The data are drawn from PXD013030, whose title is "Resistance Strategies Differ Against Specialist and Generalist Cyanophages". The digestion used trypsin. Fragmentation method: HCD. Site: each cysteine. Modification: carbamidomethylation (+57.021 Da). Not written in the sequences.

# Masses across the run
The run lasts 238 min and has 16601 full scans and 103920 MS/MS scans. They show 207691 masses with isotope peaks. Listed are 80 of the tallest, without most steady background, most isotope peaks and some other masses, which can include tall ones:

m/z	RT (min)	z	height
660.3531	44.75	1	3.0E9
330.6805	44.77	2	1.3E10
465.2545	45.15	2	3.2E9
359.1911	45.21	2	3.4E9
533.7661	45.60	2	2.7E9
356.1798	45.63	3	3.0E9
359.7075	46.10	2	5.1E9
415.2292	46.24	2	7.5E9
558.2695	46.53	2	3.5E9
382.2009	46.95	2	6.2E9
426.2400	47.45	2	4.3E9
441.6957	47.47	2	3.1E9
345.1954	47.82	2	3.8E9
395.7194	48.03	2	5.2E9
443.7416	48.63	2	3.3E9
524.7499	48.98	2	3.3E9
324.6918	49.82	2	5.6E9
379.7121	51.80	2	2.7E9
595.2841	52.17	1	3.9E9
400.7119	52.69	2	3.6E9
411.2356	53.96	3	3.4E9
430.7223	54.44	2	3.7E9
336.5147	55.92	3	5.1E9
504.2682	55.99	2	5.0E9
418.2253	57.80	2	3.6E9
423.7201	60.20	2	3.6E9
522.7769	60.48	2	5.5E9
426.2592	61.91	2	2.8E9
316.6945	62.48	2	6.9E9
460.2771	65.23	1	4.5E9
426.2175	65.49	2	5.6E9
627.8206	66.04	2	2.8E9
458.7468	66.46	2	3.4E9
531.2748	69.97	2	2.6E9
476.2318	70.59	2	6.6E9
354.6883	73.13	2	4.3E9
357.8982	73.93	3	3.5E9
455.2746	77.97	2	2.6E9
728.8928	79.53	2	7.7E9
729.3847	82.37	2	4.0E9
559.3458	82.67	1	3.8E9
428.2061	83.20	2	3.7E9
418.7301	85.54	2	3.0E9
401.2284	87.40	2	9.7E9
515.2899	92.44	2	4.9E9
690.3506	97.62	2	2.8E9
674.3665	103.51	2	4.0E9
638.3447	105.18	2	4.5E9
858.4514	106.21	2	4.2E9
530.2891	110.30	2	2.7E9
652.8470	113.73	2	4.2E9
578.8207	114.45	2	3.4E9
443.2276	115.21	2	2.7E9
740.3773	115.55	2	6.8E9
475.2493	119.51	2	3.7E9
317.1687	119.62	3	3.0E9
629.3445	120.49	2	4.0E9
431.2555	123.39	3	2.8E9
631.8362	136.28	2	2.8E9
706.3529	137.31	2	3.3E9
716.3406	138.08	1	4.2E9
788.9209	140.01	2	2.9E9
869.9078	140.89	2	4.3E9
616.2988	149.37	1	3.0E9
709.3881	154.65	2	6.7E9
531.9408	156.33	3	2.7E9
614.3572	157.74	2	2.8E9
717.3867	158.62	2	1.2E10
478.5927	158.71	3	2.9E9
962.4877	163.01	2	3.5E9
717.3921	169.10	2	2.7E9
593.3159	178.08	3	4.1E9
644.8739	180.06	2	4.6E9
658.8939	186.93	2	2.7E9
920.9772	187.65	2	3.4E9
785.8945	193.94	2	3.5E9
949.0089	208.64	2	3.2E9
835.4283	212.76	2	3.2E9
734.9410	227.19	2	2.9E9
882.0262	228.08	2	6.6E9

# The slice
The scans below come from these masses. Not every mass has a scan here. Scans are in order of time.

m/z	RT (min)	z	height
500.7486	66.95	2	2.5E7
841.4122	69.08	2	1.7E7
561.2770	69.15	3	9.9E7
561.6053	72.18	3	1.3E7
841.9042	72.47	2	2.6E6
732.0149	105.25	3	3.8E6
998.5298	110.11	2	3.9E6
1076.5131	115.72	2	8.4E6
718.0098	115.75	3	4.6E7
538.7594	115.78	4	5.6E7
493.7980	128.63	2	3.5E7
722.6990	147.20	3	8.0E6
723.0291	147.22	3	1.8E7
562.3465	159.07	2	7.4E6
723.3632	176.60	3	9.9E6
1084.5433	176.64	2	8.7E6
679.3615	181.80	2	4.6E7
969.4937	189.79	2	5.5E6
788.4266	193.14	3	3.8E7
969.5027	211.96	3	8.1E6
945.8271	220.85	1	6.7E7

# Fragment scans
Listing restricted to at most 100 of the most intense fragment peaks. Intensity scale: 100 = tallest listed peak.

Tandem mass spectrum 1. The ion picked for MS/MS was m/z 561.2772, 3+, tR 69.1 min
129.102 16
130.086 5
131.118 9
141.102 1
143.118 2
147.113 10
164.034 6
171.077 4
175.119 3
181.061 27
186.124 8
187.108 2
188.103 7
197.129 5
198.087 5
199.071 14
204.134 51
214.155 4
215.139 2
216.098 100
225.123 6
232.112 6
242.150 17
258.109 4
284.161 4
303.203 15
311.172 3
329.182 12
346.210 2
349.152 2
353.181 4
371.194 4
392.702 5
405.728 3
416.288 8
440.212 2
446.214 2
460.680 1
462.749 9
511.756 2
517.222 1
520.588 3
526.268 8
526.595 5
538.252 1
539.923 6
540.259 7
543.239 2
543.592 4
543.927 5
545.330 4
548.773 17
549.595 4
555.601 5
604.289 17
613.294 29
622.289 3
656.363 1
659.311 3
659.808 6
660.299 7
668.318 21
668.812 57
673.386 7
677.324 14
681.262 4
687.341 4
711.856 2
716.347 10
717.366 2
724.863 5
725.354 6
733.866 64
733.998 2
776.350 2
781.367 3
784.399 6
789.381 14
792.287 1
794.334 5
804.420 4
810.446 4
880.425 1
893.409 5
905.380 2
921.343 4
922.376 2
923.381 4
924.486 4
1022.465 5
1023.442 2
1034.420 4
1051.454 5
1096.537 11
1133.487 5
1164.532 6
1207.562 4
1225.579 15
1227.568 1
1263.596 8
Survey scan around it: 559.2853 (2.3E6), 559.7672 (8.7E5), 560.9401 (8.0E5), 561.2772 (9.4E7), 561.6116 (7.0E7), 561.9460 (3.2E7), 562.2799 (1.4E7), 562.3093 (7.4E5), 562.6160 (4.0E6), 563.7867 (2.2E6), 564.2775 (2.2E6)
Candidates, best first:
- SQLQEGDNHQELVGK (99%)
Marked peaks: y1-H2O 129.102, y1-NH3 130.086, y1 147.113, y2-H2O 186.124, y2-NH3 187.108, a2 188.103, b2-H2O 198.087, b2-NH3 199.071, y2 204.134, internal-QL-CO 214.155, b2 216.098, internal-QL 242.150, internal-QE 258.109, y3 303.203, b3-H2O 311.172, b3 329.182, internal-LQE-H2O 353.181, internal-LQE 371.194, y7++ 405.728, y4 416.288, b4-NH3 440.212, y8++ 462.749, y10-NH3++ 540.259, y5 545.330, y10++ 548.773, parent-NH3+++ 555.601, y11-H2O++ 604.289, y11++ 613.294, y6-NH3 656.363, y12-H2O++ 668.318, y12-NH3++ 668.812, y6 673.386, y12++ 677.324, y13-H2O++ 724.863, y13-NH3++ 725.354, y13++ 733.866, y14-NH3++ 789.381, y7 810.446, y8 924.486, y10 1096.537, y11-H2O 1207.562, y11 1225.579

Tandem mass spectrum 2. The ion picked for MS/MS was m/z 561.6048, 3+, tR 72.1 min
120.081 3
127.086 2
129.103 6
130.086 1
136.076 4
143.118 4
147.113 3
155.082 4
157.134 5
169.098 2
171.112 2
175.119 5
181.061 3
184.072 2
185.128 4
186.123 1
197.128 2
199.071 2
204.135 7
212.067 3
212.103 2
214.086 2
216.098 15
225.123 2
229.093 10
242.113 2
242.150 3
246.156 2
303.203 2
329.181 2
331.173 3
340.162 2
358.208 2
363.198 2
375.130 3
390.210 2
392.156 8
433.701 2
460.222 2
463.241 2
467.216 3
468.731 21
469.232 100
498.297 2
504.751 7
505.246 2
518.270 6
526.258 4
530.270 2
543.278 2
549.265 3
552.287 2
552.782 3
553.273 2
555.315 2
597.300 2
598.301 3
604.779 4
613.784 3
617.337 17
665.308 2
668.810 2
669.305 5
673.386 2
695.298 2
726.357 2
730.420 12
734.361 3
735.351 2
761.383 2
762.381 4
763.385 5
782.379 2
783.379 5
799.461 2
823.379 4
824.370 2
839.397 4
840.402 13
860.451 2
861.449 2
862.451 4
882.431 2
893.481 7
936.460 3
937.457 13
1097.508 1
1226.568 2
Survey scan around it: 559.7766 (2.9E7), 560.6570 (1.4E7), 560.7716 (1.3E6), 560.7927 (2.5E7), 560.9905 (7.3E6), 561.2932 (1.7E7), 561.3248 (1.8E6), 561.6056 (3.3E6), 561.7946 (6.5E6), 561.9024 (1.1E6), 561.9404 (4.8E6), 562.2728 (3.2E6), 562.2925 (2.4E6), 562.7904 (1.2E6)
Against scan 1, this peptide measures about 0.98 Da heavier. Shared peaks include that scan's b2, b3, y1, y2, y3 and y6. Shifted by that mass, divided by the ion's charge: scan 1's y8++ to 463.241, y10 to 1097.508, y10++ to 549.265, y11 to 1226.568, y11++ to 613.784.
Candidates, best first:
- SQLQEGDN[Deamidated]HQELVGK (85%)
- another sequence or form (15%)
Marked peaks: y1-H2O 129.103, y1-NH3 130.086, y1 147.113, y2-H2O 186.123, b2-NH3 199.071, y2 204.135, b2 216.098, y3 303.203, b3 329.181, y8++ 463.241, y10++ 549.265, y11-H2O++ 604.779, y11++ 613.784, y12-H2O++ 668.810, y12-NH3++ 669.305, y6 673.386, y13++ 734.361, y10 1097.508, y11 1226.568

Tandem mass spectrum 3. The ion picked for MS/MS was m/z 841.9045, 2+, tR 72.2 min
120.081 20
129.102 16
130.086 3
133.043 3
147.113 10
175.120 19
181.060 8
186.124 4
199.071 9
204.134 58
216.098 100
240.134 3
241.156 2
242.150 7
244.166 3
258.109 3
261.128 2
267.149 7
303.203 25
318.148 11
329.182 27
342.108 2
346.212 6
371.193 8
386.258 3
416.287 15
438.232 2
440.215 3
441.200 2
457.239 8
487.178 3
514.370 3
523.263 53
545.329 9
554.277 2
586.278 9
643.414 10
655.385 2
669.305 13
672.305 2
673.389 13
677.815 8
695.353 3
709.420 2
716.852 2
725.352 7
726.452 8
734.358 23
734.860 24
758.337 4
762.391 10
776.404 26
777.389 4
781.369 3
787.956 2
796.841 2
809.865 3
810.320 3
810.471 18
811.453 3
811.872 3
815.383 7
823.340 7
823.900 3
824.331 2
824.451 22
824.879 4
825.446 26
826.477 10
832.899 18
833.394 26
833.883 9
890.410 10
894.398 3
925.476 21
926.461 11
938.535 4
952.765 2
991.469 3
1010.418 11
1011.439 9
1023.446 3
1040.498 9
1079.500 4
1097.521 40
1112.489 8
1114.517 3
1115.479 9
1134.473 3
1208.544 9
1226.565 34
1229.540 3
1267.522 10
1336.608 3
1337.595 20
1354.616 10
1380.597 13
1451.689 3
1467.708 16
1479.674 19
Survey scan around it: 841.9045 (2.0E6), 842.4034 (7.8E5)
Same neutral mass as scan 2, at another charge and at about the same time. Recurring here: scan 2's b3, y1, y2, y3, y6, y10, y11 and y13++.
Candidates, best first:
- SQLQEGDN[Deamidated]HQELVGK (95%)
Marked peaks: y1-H2O 129.102, y1-NH3 130.086, y1 147.113, y2-H2O 186.124, b2-NH3 199.071, y2 204.134, b2 216.098, internal-QL 242.150, internal-QE 258.109, y3 303.203, b3 329.182, internal-LQE 371.193, y4 416.287, b4-NH3 440.215, b4 457.239, y5 545.329, b5 586.278, y12-NH3++ 669.305, y6 673.389, y12++ 677.815, y13-H2O++ 725.352, y13++ 734.358, y13++ isotope 734.860, b7 758.337, parent-H2O++ 832.899, parent-NH3++ 833.394, y8 925.476, b9 1010.418, y9 1040.498, y10 1097.521, y11-H2O 1208.544, y11 1226.565, b11 1267.522, y12-H2O 1336.608, y12-NH3 1337.595, y12 1354.616, b12 1380.597, y13 1467.708, b13 1479.674

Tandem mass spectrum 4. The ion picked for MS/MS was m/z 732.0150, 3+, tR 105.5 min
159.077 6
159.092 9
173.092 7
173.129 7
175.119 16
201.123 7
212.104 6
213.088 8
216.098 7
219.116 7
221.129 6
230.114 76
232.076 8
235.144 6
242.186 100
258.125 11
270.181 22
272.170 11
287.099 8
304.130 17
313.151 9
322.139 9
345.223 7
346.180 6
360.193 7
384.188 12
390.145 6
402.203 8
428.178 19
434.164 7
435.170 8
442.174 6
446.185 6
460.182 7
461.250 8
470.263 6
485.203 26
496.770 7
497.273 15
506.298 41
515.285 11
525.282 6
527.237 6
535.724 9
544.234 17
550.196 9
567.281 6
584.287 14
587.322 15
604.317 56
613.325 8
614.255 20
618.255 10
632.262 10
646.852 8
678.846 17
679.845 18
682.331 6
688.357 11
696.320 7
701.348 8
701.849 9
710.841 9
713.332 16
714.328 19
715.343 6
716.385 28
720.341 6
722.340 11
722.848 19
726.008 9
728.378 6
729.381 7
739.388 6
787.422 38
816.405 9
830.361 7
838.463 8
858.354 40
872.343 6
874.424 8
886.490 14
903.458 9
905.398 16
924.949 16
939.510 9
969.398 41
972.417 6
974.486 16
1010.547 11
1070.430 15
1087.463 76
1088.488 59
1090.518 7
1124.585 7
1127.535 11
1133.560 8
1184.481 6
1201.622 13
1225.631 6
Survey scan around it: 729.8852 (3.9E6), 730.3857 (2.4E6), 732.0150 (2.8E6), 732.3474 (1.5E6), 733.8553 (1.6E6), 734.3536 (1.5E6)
Candidates, best first: no confident match

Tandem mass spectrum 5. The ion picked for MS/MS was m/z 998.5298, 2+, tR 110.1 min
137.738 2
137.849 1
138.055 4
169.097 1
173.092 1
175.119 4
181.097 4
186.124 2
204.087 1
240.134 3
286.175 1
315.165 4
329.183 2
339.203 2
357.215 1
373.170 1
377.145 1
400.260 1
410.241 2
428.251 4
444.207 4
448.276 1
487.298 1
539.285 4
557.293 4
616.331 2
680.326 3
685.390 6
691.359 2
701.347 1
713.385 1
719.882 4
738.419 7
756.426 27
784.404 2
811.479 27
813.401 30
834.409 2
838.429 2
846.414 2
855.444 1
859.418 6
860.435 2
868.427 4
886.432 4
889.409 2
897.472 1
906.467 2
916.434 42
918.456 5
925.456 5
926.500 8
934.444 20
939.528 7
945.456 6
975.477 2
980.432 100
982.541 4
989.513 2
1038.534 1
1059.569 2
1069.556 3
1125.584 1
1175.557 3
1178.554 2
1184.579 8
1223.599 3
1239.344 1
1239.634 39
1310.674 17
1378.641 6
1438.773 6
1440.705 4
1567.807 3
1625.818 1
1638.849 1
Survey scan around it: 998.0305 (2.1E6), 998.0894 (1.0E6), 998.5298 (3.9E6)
Candidates, best first:
- IATAAEKAPTDDPNIQALR picked at isotope +1 (99%)
Marked peaks: y1 175.119, b3 286.175, internal-ATAA 315.165, internal-AEK 329.183, b4-H2O 339.203, b4 357.215, internal-TAAE 373.170, b5-H2O 410.241, b5 428.251, y4 487.298, b6-H2O 539.285, b6 557.293, b7 685.390, y13++ 719.882, b8-H2O 738.419, b8 756.426, y14++ 784.404, y7 811.479, y16++ 855.444, y8 926.500, parent-NH3++ 989.513, b11 1069.556, b12 1184.579, y11 1239.634, y12 1310.674, b14-NH3 1378.641, y13 1438.773, y14 1567.807, y15 1638.849

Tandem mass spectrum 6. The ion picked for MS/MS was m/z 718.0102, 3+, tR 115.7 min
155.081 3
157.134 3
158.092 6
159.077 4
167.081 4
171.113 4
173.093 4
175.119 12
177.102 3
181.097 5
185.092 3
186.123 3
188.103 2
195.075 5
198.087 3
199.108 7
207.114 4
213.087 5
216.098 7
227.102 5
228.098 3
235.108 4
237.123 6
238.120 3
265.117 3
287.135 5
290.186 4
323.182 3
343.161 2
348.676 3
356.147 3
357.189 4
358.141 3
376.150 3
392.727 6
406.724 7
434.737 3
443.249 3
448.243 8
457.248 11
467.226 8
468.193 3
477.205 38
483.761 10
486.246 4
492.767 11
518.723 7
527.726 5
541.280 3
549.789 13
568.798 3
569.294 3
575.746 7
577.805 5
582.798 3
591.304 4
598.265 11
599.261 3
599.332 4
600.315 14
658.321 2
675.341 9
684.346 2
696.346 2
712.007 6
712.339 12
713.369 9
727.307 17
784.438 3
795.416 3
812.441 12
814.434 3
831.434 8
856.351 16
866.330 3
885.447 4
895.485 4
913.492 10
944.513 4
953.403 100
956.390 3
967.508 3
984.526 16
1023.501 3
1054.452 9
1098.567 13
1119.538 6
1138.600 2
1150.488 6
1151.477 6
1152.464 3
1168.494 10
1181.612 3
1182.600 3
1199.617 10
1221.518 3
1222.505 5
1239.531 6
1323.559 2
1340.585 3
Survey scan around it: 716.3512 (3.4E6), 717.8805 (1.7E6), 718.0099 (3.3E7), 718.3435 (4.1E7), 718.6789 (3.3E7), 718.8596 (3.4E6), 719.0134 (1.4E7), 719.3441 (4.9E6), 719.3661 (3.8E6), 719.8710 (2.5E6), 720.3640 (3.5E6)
Candidates, best first:
- KGHYLNVTANTPEEMYER (99%)
Marked peaks: internal-TA-H2O 155.081, y1-NH3 158.092, internal-TP-CO 171.113, internal-TA 173.093, y1 175.119, internal-TP-H2O 181.097, b2 186.123, internal-NT-CO 188.103, internal-NT-H2O 198.087, internal-TP 199.108, internal-NT 216.098, internal-PE 227.102, y2-NH3 287.135, b3 323.182, b6-NH3++ 348.676, internal-PEE 356.147, b6++ 357.189, b7++ 406.724, b8-H2O++ 448.243, b8++ 457.248, y3 467.226, y7++ 477.205, b9-H2O++ 483.761, b4 486.246, b9++ 492.767, y8-H2O++ 518.723, y8++ 527.726, b10-NH3++ 541.280, b10++ 549.789, y9-H2O++ 575.746, b11-H2O++ 591.304, y4 598.265, b5 599.332, b11++ 600.315, b6-NH3 696.346, parent-H2O+++ 712.007, parent-NH3+++ 712.339, b6 713.369, y5 727.307, b7-NH3 795.416, b7 812.441, y6 856.351, b8-H2O 895.485, b8 913.492, y7 953.403, b9-NH3 967.508, b9 984.526, y8 1054.452, b10 1098.567, y9-H2O 1150.488, y9-NH3 1151.477, y9 1168.494, b11-H2O 1181.612, b11-NH3 1182.600, b11 1199.617, y10-H2O 1221.518, y10-NH3 1222.505, y10 1239.531, y11-NH3 1323.559, y11 1340.585

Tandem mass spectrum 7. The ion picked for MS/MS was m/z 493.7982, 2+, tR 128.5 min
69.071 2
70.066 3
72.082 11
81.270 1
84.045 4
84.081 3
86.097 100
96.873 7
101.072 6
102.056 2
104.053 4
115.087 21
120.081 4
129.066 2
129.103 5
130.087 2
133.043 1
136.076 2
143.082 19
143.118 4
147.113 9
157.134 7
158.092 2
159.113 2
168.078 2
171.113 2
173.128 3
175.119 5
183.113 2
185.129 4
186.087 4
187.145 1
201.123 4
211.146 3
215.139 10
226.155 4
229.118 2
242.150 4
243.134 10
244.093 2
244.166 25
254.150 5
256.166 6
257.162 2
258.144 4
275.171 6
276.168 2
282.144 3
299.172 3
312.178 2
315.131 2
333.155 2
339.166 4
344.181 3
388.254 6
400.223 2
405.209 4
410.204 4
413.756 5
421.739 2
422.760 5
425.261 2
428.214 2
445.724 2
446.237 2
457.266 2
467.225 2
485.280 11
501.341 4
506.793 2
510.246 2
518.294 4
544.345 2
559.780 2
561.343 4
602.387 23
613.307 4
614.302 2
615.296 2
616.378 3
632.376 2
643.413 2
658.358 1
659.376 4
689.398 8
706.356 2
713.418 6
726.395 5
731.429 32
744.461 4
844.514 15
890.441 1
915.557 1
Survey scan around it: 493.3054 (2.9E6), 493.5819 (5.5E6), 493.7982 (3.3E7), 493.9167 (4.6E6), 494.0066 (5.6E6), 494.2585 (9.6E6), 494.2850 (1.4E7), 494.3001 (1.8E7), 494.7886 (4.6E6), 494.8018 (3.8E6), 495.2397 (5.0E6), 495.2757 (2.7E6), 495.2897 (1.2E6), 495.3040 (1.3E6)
Candidates, best first:
- AAIETLLQK (99%)
Marked peaks: immonium E-H2O 84.045, immonium K-NH3 84.081, immonium L/I 86.097, immonium Q 101.072, immonium E 102.056, a2 115.087, y1-H2O 129.103, y1-NH3 130.087, b2 143.082, y1 147.113, internal-AI-CO 157.134, internal-AI 185.129, internal-TL-CO 187.145, internal-TL 215.139, internal-LQ 242.150, internal-IE 243.134, b3 256.166, y2-H2O 257.162, y2-NH3 258.144, y2 275.171, internal-IET 344.181, y3 388.254, y7-H2O++ 413.756, y7++ 422.760, internal-IETL 457.266, parent-NH3++ 485.280, y4 501.341, y5 602.387, y6-H2O 713.418, y6 731.429, y7 844.514, y8 915.557

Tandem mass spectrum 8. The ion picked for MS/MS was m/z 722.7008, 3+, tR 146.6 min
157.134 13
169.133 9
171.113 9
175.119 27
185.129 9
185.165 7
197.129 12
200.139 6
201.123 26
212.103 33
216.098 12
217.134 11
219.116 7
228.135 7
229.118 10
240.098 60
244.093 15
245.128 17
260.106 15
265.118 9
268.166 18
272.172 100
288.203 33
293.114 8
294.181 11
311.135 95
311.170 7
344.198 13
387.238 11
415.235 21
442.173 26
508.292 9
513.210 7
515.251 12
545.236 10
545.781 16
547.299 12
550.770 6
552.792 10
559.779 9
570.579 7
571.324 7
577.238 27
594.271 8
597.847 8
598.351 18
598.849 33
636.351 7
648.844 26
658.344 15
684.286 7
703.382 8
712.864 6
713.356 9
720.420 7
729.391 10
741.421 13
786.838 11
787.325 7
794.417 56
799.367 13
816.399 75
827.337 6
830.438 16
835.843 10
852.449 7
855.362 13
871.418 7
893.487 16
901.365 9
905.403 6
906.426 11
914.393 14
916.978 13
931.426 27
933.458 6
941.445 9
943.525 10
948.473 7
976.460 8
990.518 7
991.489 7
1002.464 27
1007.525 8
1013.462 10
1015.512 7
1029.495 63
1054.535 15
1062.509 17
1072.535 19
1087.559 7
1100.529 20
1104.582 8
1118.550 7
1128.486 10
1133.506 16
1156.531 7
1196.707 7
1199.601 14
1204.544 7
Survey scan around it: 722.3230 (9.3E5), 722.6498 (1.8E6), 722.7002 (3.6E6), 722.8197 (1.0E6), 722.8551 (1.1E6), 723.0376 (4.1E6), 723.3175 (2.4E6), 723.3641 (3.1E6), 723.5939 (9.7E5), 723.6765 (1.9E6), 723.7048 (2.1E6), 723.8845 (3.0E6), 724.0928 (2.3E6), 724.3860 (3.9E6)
Candidates, best first:
- VFKLN[Deamidated]TDENPNVASQYGIR (80%)
- VFKLNTDEN[Deamidated]PNVASQYGIR (10%)
Too few site-determining ions to place the modification firmly.
Marked peaks under the best match: y1 175.119, y2 288.203, y4 508.292, y10++ 552.792, y5 636.351, b13-H2O++ 713.356, y7 794.417, y8 893.487, b8 948.473, y9-NH3 990.518, y9 1007.525, b9 1062.509, y10-NH3 1087.559, y10 1104.582

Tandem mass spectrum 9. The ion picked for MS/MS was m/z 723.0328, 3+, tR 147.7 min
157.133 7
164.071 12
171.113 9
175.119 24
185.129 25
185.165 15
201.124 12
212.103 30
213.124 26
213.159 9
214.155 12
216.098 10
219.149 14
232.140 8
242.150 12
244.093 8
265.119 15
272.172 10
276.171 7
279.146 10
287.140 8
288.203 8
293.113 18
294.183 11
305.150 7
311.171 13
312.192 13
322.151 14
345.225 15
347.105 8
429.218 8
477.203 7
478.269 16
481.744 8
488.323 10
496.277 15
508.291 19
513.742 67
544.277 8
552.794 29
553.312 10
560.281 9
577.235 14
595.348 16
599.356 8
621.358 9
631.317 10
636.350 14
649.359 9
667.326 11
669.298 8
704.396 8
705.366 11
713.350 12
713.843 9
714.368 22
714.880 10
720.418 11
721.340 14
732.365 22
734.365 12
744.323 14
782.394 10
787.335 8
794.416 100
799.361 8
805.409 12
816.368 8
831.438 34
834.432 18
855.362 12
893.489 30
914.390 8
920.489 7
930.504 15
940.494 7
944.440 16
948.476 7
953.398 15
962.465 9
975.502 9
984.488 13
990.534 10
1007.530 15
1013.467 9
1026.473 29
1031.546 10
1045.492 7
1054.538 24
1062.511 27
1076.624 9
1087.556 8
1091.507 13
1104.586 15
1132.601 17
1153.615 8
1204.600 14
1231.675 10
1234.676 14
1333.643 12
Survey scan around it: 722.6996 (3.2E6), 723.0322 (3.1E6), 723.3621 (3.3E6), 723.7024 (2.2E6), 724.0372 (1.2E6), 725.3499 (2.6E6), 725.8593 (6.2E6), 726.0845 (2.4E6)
Candidates, best first:
- VFKLN[Deamidated]TDENPNVASQYGIR picked at isotope +1 (90%)
Marked peaks: y1 175.119, a2 219.149, y2 288.203, internal-PNV 311.171, y3 345.225, b4 488.323, y4 508.291, y10-NH3++ 544.277, y10++ 552.794, y5 636.350, b6 704.396, y6-H2O 705.366, b13-H2O++ 713.350, b13-NH3++ 713.843, y7 794.416, y8 893.489, b8 948.476, y9 1007.530, b9-NH3 1045.492, b9 1062.511, y10-NH3 1087.556, y10 1104.586

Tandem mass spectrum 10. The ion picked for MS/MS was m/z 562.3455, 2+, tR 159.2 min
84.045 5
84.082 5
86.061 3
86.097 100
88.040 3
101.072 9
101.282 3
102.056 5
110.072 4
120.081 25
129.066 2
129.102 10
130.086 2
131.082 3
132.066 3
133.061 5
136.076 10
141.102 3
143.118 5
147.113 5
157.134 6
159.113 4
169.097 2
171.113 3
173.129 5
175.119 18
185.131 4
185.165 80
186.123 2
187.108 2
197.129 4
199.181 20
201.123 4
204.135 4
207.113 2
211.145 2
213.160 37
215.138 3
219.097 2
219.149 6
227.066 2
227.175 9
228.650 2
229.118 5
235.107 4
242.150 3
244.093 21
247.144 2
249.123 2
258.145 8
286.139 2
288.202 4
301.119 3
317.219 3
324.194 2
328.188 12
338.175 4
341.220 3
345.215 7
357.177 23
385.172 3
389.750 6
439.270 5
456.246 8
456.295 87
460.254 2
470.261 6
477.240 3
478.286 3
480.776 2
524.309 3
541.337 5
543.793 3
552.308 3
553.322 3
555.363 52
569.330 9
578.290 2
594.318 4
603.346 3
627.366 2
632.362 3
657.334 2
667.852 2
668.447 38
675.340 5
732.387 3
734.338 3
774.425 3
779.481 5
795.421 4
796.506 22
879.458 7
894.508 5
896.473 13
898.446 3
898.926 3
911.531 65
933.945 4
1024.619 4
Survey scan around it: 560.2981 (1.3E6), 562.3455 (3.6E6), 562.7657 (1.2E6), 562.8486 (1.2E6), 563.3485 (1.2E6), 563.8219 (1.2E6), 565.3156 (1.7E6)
Candidates, best first:
- VLDQLVPALR (99%)
Marked peaks: immonium Q-NH3 84.045, immonium L/I 86.097, immonium D 88.040, immonium Q 101.072, internal-PA-CO 141.102, internal-AL-CO 157.134, internal-PA 169.097, y1 175.119, internal-AL 185.131, a2 185.165, internal-VP 197.129, internal-LD-CO 201.123, b2 213.160, internal-LD 229.118, internal-QL 242.150, internal-DQ 244.093, y2 288.202, b3 328.188, internal-QLV 341.220, internal-LDQ 357.177, y4-NH3 439.270, b4 456.246, y4 456.295, internal-LDQL 470.261, a5 541.337, b5-NH3 552.308, y5 555.363, b5 569.330, y6 668.447, y7-NH3 779.481, y7 796.506, y8-NH3 894.508, y8 911.531, y9 1024.619

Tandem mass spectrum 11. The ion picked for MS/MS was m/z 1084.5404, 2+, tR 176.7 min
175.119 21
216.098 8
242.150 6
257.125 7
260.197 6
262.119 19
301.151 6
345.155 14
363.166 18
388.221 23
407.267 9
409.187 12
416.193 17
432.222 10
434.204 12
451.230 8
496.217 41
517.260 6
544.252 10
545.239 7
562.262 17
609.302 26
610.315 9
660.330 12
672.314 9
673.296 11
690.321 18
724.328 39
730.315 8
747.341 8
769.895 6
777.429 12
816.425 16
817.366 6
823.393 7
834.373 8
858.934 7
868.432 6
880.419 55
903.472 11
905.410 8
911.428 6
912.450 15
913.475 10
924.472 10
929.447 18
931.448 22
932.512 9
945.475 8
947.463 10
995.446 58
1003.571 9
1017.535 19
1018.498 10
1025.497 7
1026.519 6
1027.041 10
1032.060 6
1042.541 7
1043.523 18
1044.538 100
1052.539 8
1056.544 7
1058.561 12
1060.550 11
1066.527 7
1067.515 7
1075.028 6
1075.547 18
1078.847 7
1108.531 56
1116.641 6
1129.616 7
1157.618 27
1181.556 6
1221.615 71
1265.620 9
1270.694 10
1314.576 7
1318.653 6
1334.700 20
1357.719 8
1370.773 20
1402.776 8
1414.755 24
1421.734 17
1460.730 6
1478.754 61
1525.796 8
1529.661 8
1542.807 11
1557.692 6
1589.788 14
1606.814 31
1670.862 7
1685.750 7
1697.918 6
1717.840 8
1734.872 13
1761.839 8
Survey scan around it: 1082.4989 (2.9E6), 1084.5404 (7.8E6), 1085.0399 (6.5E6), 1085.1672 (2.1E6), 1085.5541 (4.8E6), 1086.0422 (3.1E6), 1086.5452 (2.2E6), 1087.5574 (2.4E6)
Candidates, best first:
- FNTAQQGSILLDGVDISSM[Oxidation]R (99%)
Marked peaks: y1 175.119, internal-NT 216.098, internal-QQ 257.125, b2 262.119, internal-TAQ 301.151, b3-H2O 345.155, b3 363.166, y3 409.187, b4-H2O 416.193, y4-CH4SO 432.222, b4 434.204, y4 496.217, b5-H2O 544.252, b5-NH3 545.239, b5 562.262, y5 609.302, y6-CH4SO 660.330, b6-H2O 672.314, b6-NH3 673.296, b6 690.321, y6 724.328, b7-NH3 730.315, b7 747.341, y8-CH4SO 816.425, y7 823.393, b8 834.373, y16-H2O++ 858.934, y8 880.419, b9-H2O 929.447, y9-CH4SO 931.448, y18-NH3++ 945.475, b9 947.463, y9 995.446, b10-H2O 1042.541, b10-NH3 1043.523, y10-CH4SO 1044.538, parent-CH4SO++ 1052.539, b10 1060.550, y10 1108.531, y11-CH4SO 1157.618, y11 1221.615, y12-CH4SO 1270.694, y12 1334.700, y14-CH4SO 1414.755, y13 1421.734, y14-H2O 1460.730, y14 1478.754, y15-CH4SO 1542.807, y15-NH3 1589.788, y15 1606.814, y16-CH4SO 1670.862, y16-NH3 1717.840, y16 1734.872

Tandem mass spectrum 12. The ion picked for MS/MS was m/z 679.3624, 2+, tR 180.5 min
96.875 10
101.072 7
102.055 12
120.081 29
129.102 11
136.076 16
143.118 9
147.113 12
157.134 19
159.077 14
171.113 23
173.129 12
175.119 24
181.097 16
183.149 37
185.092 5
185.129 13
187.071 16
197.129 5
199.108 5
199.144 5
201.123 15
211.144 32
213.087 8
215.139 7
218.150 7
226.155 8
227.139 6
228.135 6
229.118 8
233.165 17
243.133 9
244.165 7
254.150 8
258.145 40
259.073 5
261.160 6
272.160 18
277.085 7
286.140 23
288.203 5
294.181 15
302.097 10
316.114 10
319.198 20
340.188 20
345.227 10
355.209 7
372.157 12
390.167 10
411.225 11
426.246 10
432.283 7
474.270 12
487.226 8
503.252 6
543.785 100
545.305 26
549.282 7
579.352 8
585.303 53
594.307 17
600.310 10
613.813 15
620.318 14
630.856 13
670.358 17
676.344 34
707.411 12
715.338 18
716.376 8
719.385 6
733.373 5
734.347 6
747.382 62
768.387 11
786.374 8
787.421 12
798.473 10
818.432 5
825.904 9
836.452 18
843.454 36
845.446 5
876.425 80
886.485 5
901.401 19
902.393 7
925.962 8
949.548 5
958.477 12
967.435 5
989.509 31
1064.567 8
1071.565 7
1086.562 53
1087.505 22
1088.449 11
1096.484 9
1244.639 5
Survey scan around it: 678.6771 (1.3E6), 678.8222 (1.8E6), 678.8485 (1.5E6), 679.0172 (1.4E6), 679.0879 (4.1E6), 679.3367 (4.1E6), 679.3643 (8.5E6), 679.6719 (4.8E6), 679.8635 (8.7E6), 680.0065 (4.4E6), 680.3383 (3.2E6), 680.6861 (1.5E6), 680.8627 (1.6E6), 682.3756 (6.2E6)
Candidates, best first:
- LGTPLEAMAEAVR (99%)
Marked peaks: immonium E 102.055, a2 143.118, b2 171.113, y1 175.119, a3 244.165, b3-H2O 254.150, b3 272.160, internal-PLE 340.188, y3 345.227, internal-PLEA 411.225, y4 474.270, y10++ 543.785, y5 545.305, y11-H2O++ 585.303, y11++ 594.307, y12-H2O++ 613.813, parent-H2O++ 670.358, y6 676.344, y7 747.382, y8 876.425, y9 989.509, y10 1086.562, y12 1244.639

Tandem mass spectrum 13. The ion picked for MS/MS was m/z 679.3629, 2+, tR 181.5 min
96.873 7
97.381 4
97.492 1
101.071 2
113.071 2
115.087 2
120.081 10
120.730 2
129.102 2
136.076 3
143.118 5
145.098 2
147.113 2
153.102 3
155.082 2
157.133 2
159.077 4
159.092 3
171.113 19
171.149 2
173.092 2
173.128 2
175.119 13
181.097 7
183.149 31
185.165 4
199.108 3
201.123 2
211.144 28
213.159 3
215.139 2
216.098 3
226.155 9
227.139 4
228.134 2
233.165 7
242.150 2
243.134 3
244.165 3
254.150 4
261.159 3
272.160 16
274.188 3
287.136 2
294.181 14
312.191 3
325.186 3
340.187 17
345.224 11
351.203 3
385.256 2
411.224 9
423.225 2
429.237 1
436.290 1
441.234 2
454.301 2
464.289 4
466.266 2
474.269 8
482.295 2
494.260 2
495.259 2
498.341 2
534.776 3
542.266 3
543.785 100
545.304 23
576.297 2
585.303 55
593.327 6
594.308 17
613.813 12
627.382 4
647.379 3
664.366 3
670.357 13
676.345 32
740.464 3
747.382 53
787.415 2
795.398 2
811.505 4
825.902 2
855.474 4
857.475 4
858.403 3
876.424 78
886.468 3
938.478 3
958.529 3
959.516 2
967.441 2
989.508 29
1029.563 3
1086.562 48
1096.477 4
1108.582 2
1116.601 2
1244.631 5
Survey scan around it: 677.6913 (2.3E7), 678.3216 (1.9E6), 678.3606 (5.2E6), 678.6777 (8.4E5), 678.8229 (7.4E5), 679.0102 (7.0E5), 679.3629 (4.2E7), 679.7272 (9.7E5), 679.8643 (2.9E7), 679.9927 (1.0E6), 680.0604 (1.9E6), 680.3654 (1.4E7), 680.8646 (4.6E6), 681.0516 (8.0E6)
The same precursor as scan 12. The peaks in common include that scan's y6, y7, y8, y9, y10, y10++, y11++ and y12.
Candidates, best first:
- LGTPLEAMAEAVR (99%)
Marked peaks: a2 143.118, b2-H2O 153.102, internal-GT 159.077, b2 171.113, y1 175.119, internal-TP-H2O 181.097, internal-PL-CO 183.149, internal-TP 199.108, internal-PL 211.144, internal-LE-CO 215.139, internal-LE 243.134, a3 244.165, b3-H2O 254.150, b3 272.160, y2 274.188, internal-TPL-H2O 294.181, internal-TPL 312.191, internal-PLE 340.187, y3 345.224, b4-H2O 351.203, internal-PLEA 411.224, internal-TPLE 441.234, a5 454.301, b5-H2O 464.289, y4 474.269, b5 482.295, y9++ 495.259, y10-H2O++ 534.776, internal-PLEAM 542.266, y10++ 543.785, y5 545.304, y11-H2O++ 585.303, b6-H2O 593.327, y11++ 594.308, y12-H2O++ 613.813, b7-H2O 664.366, parent-H2O++ 670.357, y6 676.345, y7 747.382, y8 876.424, y9 989.508, y10 1086.562, y12 1244.631

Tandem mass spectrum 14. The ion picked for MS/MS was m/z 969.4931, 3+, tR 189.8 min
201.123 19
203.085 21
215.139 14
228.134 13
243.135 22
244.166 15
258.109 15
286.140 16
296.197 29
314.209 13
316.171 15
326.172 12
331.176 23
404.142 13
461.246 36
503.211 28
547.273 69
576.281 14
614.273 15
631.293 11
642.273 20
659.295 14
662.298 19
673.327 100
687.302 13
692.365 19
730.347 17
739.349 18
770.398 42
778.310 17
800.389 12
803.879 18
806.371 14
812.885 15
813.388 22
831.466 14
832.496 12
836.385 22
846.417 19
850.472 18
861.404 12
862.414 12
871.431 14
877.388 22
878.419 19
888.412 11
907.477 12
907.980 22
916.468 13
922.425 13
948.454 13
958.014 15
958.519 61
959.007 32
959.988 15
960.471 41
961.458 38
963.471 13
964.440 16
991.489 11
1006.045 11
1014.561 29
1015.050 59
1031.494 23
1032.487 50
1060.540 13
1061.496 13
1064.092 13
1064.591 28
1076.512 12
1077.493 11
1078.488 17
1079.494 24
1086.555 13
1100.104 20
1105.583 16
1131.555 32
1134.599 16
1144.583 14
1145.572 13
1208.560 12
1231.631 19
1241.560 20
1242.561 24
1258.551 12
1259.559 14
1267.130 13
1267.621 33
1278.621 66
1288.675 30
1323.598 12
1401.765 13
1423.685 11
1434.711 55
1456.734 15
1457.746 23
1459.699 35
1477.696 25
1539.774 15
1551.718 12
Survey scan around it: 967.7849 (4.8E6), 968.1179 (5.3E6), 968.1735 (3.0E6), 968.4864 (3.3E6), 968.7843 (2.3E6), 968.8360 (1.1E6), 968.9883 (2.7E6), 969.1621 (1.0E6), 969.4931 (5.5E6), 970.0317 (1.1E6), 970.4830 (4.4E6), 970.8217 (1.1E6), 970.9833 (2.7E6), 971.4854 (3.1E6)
Candidates, best first:
- AMLEDM[Oxidation]AVLTN[Deamidated]GQLITEDAGLKLENAK picked at isotope +1 (80%)
- another sequence or form (20%)
Marked peaks: y2-NH3 201.123, b2 203.085, internal-VLT-H2O 296.197, internal-VLT 314.209, b3 316.171, y4 461.246, y13-H2O++ 692.365, b7 778.310, b8-CH4SO 813.388, y16++ 850.472, b8 877.388, y17++ 907.980, y18++ 958.519, parent-NH3+++ 963.471, y19-H2O++ 1006.045, y19++ 1015.050, y20++ 1064.591, y21++ 1100.104, b24-H2O++ 1278.621, y12 1288.675, y13 1401.765

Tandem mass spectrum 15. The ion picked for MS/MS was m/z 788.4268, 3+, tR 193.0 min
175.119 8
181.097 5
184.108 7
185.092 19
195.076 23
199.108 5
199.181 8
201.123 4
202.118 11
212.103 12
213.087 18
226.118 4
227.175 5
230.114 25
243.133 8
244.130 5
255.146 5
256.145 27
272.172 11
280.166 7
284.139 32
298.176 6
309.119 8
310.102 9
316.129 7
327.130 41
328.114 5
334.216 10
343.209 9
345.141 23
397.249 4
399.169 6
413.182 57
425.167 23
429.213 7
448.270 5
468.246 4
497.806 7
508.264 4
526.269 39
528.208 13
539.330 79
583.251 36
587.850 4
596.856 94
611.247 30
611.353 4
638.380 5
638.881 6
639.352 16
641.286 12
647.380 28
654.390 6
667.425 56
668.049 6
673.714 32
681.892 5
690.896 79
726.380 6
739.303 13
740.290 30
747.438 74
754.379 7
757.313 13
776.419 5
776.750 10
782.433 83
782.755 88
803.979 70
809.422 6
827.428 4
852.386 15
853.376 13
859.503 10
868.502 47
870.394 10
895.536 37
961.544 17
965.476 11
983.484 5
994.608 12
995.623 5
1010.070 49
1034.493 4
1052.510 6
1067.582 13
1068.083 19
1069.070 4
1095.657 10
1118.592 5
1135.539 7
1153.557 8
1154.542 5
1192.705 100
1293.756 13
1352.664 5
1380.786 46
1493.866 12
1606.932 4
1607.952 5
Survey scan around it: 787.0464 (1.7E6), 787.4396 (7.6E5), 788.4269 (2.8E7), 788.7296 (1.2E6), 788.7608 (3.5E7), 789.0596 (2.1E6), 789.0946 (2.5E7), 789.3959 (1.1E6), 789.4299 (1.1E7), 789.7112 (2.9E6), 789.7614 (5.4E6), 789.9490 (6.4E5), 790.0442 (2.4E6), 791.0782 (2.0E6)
Candidates, best first:
- QTDPWELISTPTVLDKPVAPR (99%)
Marked peaks: y1 175.119, internal-TP-H2O 181.097, internal-TP 199.108, internal-LI-CO 199.181, internal-IS 201.123, a2 202.118, b2-H2O 212.103, b2-NH3 213.087, internal-LI 227.175, b2 230.114, internal-EL 243.133, internal-DK 244.130, y2-NH3 255.146, internal-PW-CO 256.145, y2 272.172, internal-PTV-H2O 280.166, internal-PW 284.139, internal-PTV 298.176, internal-WE 316.129, b3-H2O 327.130, b3-NH3 328.114, y6++ 334.216, y3 343.209, b3 345.141, internal-DPW 399.169, internal-PWE 413.182, b4-NH3 425.167, internal-WEL 429.213, y8++ 448.270, y9++ 497.806, internal-PWEL 526.269, internal-DPWE 528.208, y5 539.330, y11-H2O++ 587.850, y11++ 596.856, b5-NH3 611.247, y12-H2O++ 638.380, y12-H2O++ isotope 638.881, internal-PWELI 639.352, y12++ 647.380, y6 667.425, y18+++ 673.714, y13-H2O++ 681.892, y13++ 690.896, internal-PWELIS 726.380, b6-H2O 739.303, b6-NH3 740.290, y14++ 747.438, b6 757.313, parent-NH3+++ 782.755, y15++ 803.979, b7-H2O 852.386, b7-NH3 853.376, y16-H2O++ 859.503, y16++ 868.502, b7 870.394, y8 895.536, y17++ 961.544, b8-H2O 965.476, b8 983.484, y9 994.608, y18++ 1010.070, b9-H2O 1052.510, y19++ 1067.582, y19++ isotope 1068.083, y10 1095.657, b10-H2O 1153.557, b10-NH3 1154.542, y11 1192.705, y12 1293.756, y13 1380.786, y14 1493.866

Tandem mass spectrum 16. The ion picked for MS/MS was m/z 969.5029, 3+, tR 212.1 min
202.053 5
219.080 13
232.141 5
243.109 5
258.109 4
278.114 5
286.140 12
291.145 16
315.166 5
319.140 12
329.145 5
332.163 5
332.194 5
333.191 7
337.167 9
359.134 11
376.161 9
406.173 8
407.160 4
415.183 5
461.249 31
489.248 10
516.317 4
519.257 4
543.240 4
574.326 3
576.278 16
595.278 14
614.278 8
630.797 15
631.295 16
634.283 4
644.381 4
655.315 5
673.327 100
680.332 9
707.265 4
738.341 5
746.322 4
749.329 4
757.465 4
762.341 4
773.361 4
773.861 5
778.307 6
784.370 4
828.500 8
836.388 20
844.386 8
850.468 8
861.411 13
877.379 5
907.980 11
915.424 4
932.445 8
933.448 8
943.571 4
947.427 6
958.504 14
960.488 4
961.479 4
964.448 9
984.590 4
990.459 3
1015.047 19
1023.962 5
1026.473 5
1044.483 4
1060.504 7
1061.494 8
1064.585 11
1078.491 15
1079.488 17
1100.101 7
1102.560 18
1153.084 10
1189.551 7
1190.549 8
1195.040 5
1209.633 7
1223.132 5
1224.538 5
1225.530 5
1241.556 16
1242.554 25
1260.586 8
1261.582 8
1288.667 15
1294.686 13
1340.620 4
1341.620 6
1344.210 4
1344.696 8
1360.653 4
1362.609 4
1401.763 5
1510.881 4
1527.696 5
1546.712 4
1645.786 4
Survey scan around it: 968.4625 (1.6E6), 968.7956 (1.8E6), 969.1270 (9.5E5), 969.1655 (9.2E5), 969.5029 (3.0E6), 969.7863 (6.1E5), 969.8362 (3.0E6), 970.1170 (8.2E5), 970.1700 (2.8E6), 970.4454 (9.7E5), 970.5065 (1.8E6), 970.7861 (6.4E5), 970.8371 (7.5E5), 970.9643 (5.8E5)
Candidates, best first:
- AM[Oxidation]LEDMAVLTN[Deamidated]GQLITEDAGLKLENAK picked at isotope +1 (90%)
Marked peaks: b2 219.080, y3-NH3 315.166, b3 332.163, y3 332.194, y5 574.326, b6 707.265, b7 778.307, y16++ 850.468, b8 877.379, y17++ 907.980, y9 943.571, y18++ 958.504, b9 990.459, y19++ 1015.047, y20++ 1064.585, y21++ 1100.101, b23++ 1223.132, y12 1288.667, y25++ 1344.210, y13 1401.763

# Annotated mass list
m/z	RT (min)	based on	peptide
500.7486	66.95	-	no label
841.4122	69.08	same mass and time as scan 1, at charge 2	SQLQEGDNHQELVGK
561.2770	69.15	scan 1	SQLQEGDNHQELVGK
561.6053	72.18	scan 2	SQLQEGDN[Deamidated]HQELVGK
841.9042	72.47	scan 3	SQLQEGDN[Deamidated]HQELVGK
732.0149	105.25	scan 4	no label
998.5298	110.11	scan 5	IATAAEKAPTDDPNIQALR picked at isotope +1
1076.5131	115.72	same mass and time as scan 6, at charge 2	KGHYLNVTANTPEEMYER
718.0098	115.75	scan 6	KGHYLNVTANTPEEMYER
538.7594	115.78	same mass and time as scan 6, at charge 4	KGHYLNVTANTPEEMYER
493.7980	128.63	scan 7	AAIETLLQK
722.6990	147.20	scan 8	VFKLN[Deamidated]TDENPNVASQYGIR (site uncertain)
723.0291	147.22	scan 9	VFKLN[Deamidated]TDENPNVASQYGIR picked at isotope +1
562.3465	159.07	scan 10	VLDQLVPALR
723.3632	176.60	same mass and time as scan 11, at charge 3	FNTAQQGSILLDGVDISSM[Oxidation]R
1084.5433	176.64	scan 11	FNTAQQGSILLDGVDISSM[Oxidation]R
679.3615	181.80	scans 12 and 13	LGTPLEAMAEAVR
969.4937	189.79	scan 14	AMLEDM[Oxidation]AVLTN[Deamidated]GQLITEDAGLKLENAK picked at isotope +1 (uncertain)
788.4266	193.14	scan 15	QTDPWELISTPTVLDKPVAPR
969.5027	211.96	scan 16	AM[Oxidation]LEDMAVLTN[Deamidated]GQLITEDAGLKLENAK picked at isotope +1
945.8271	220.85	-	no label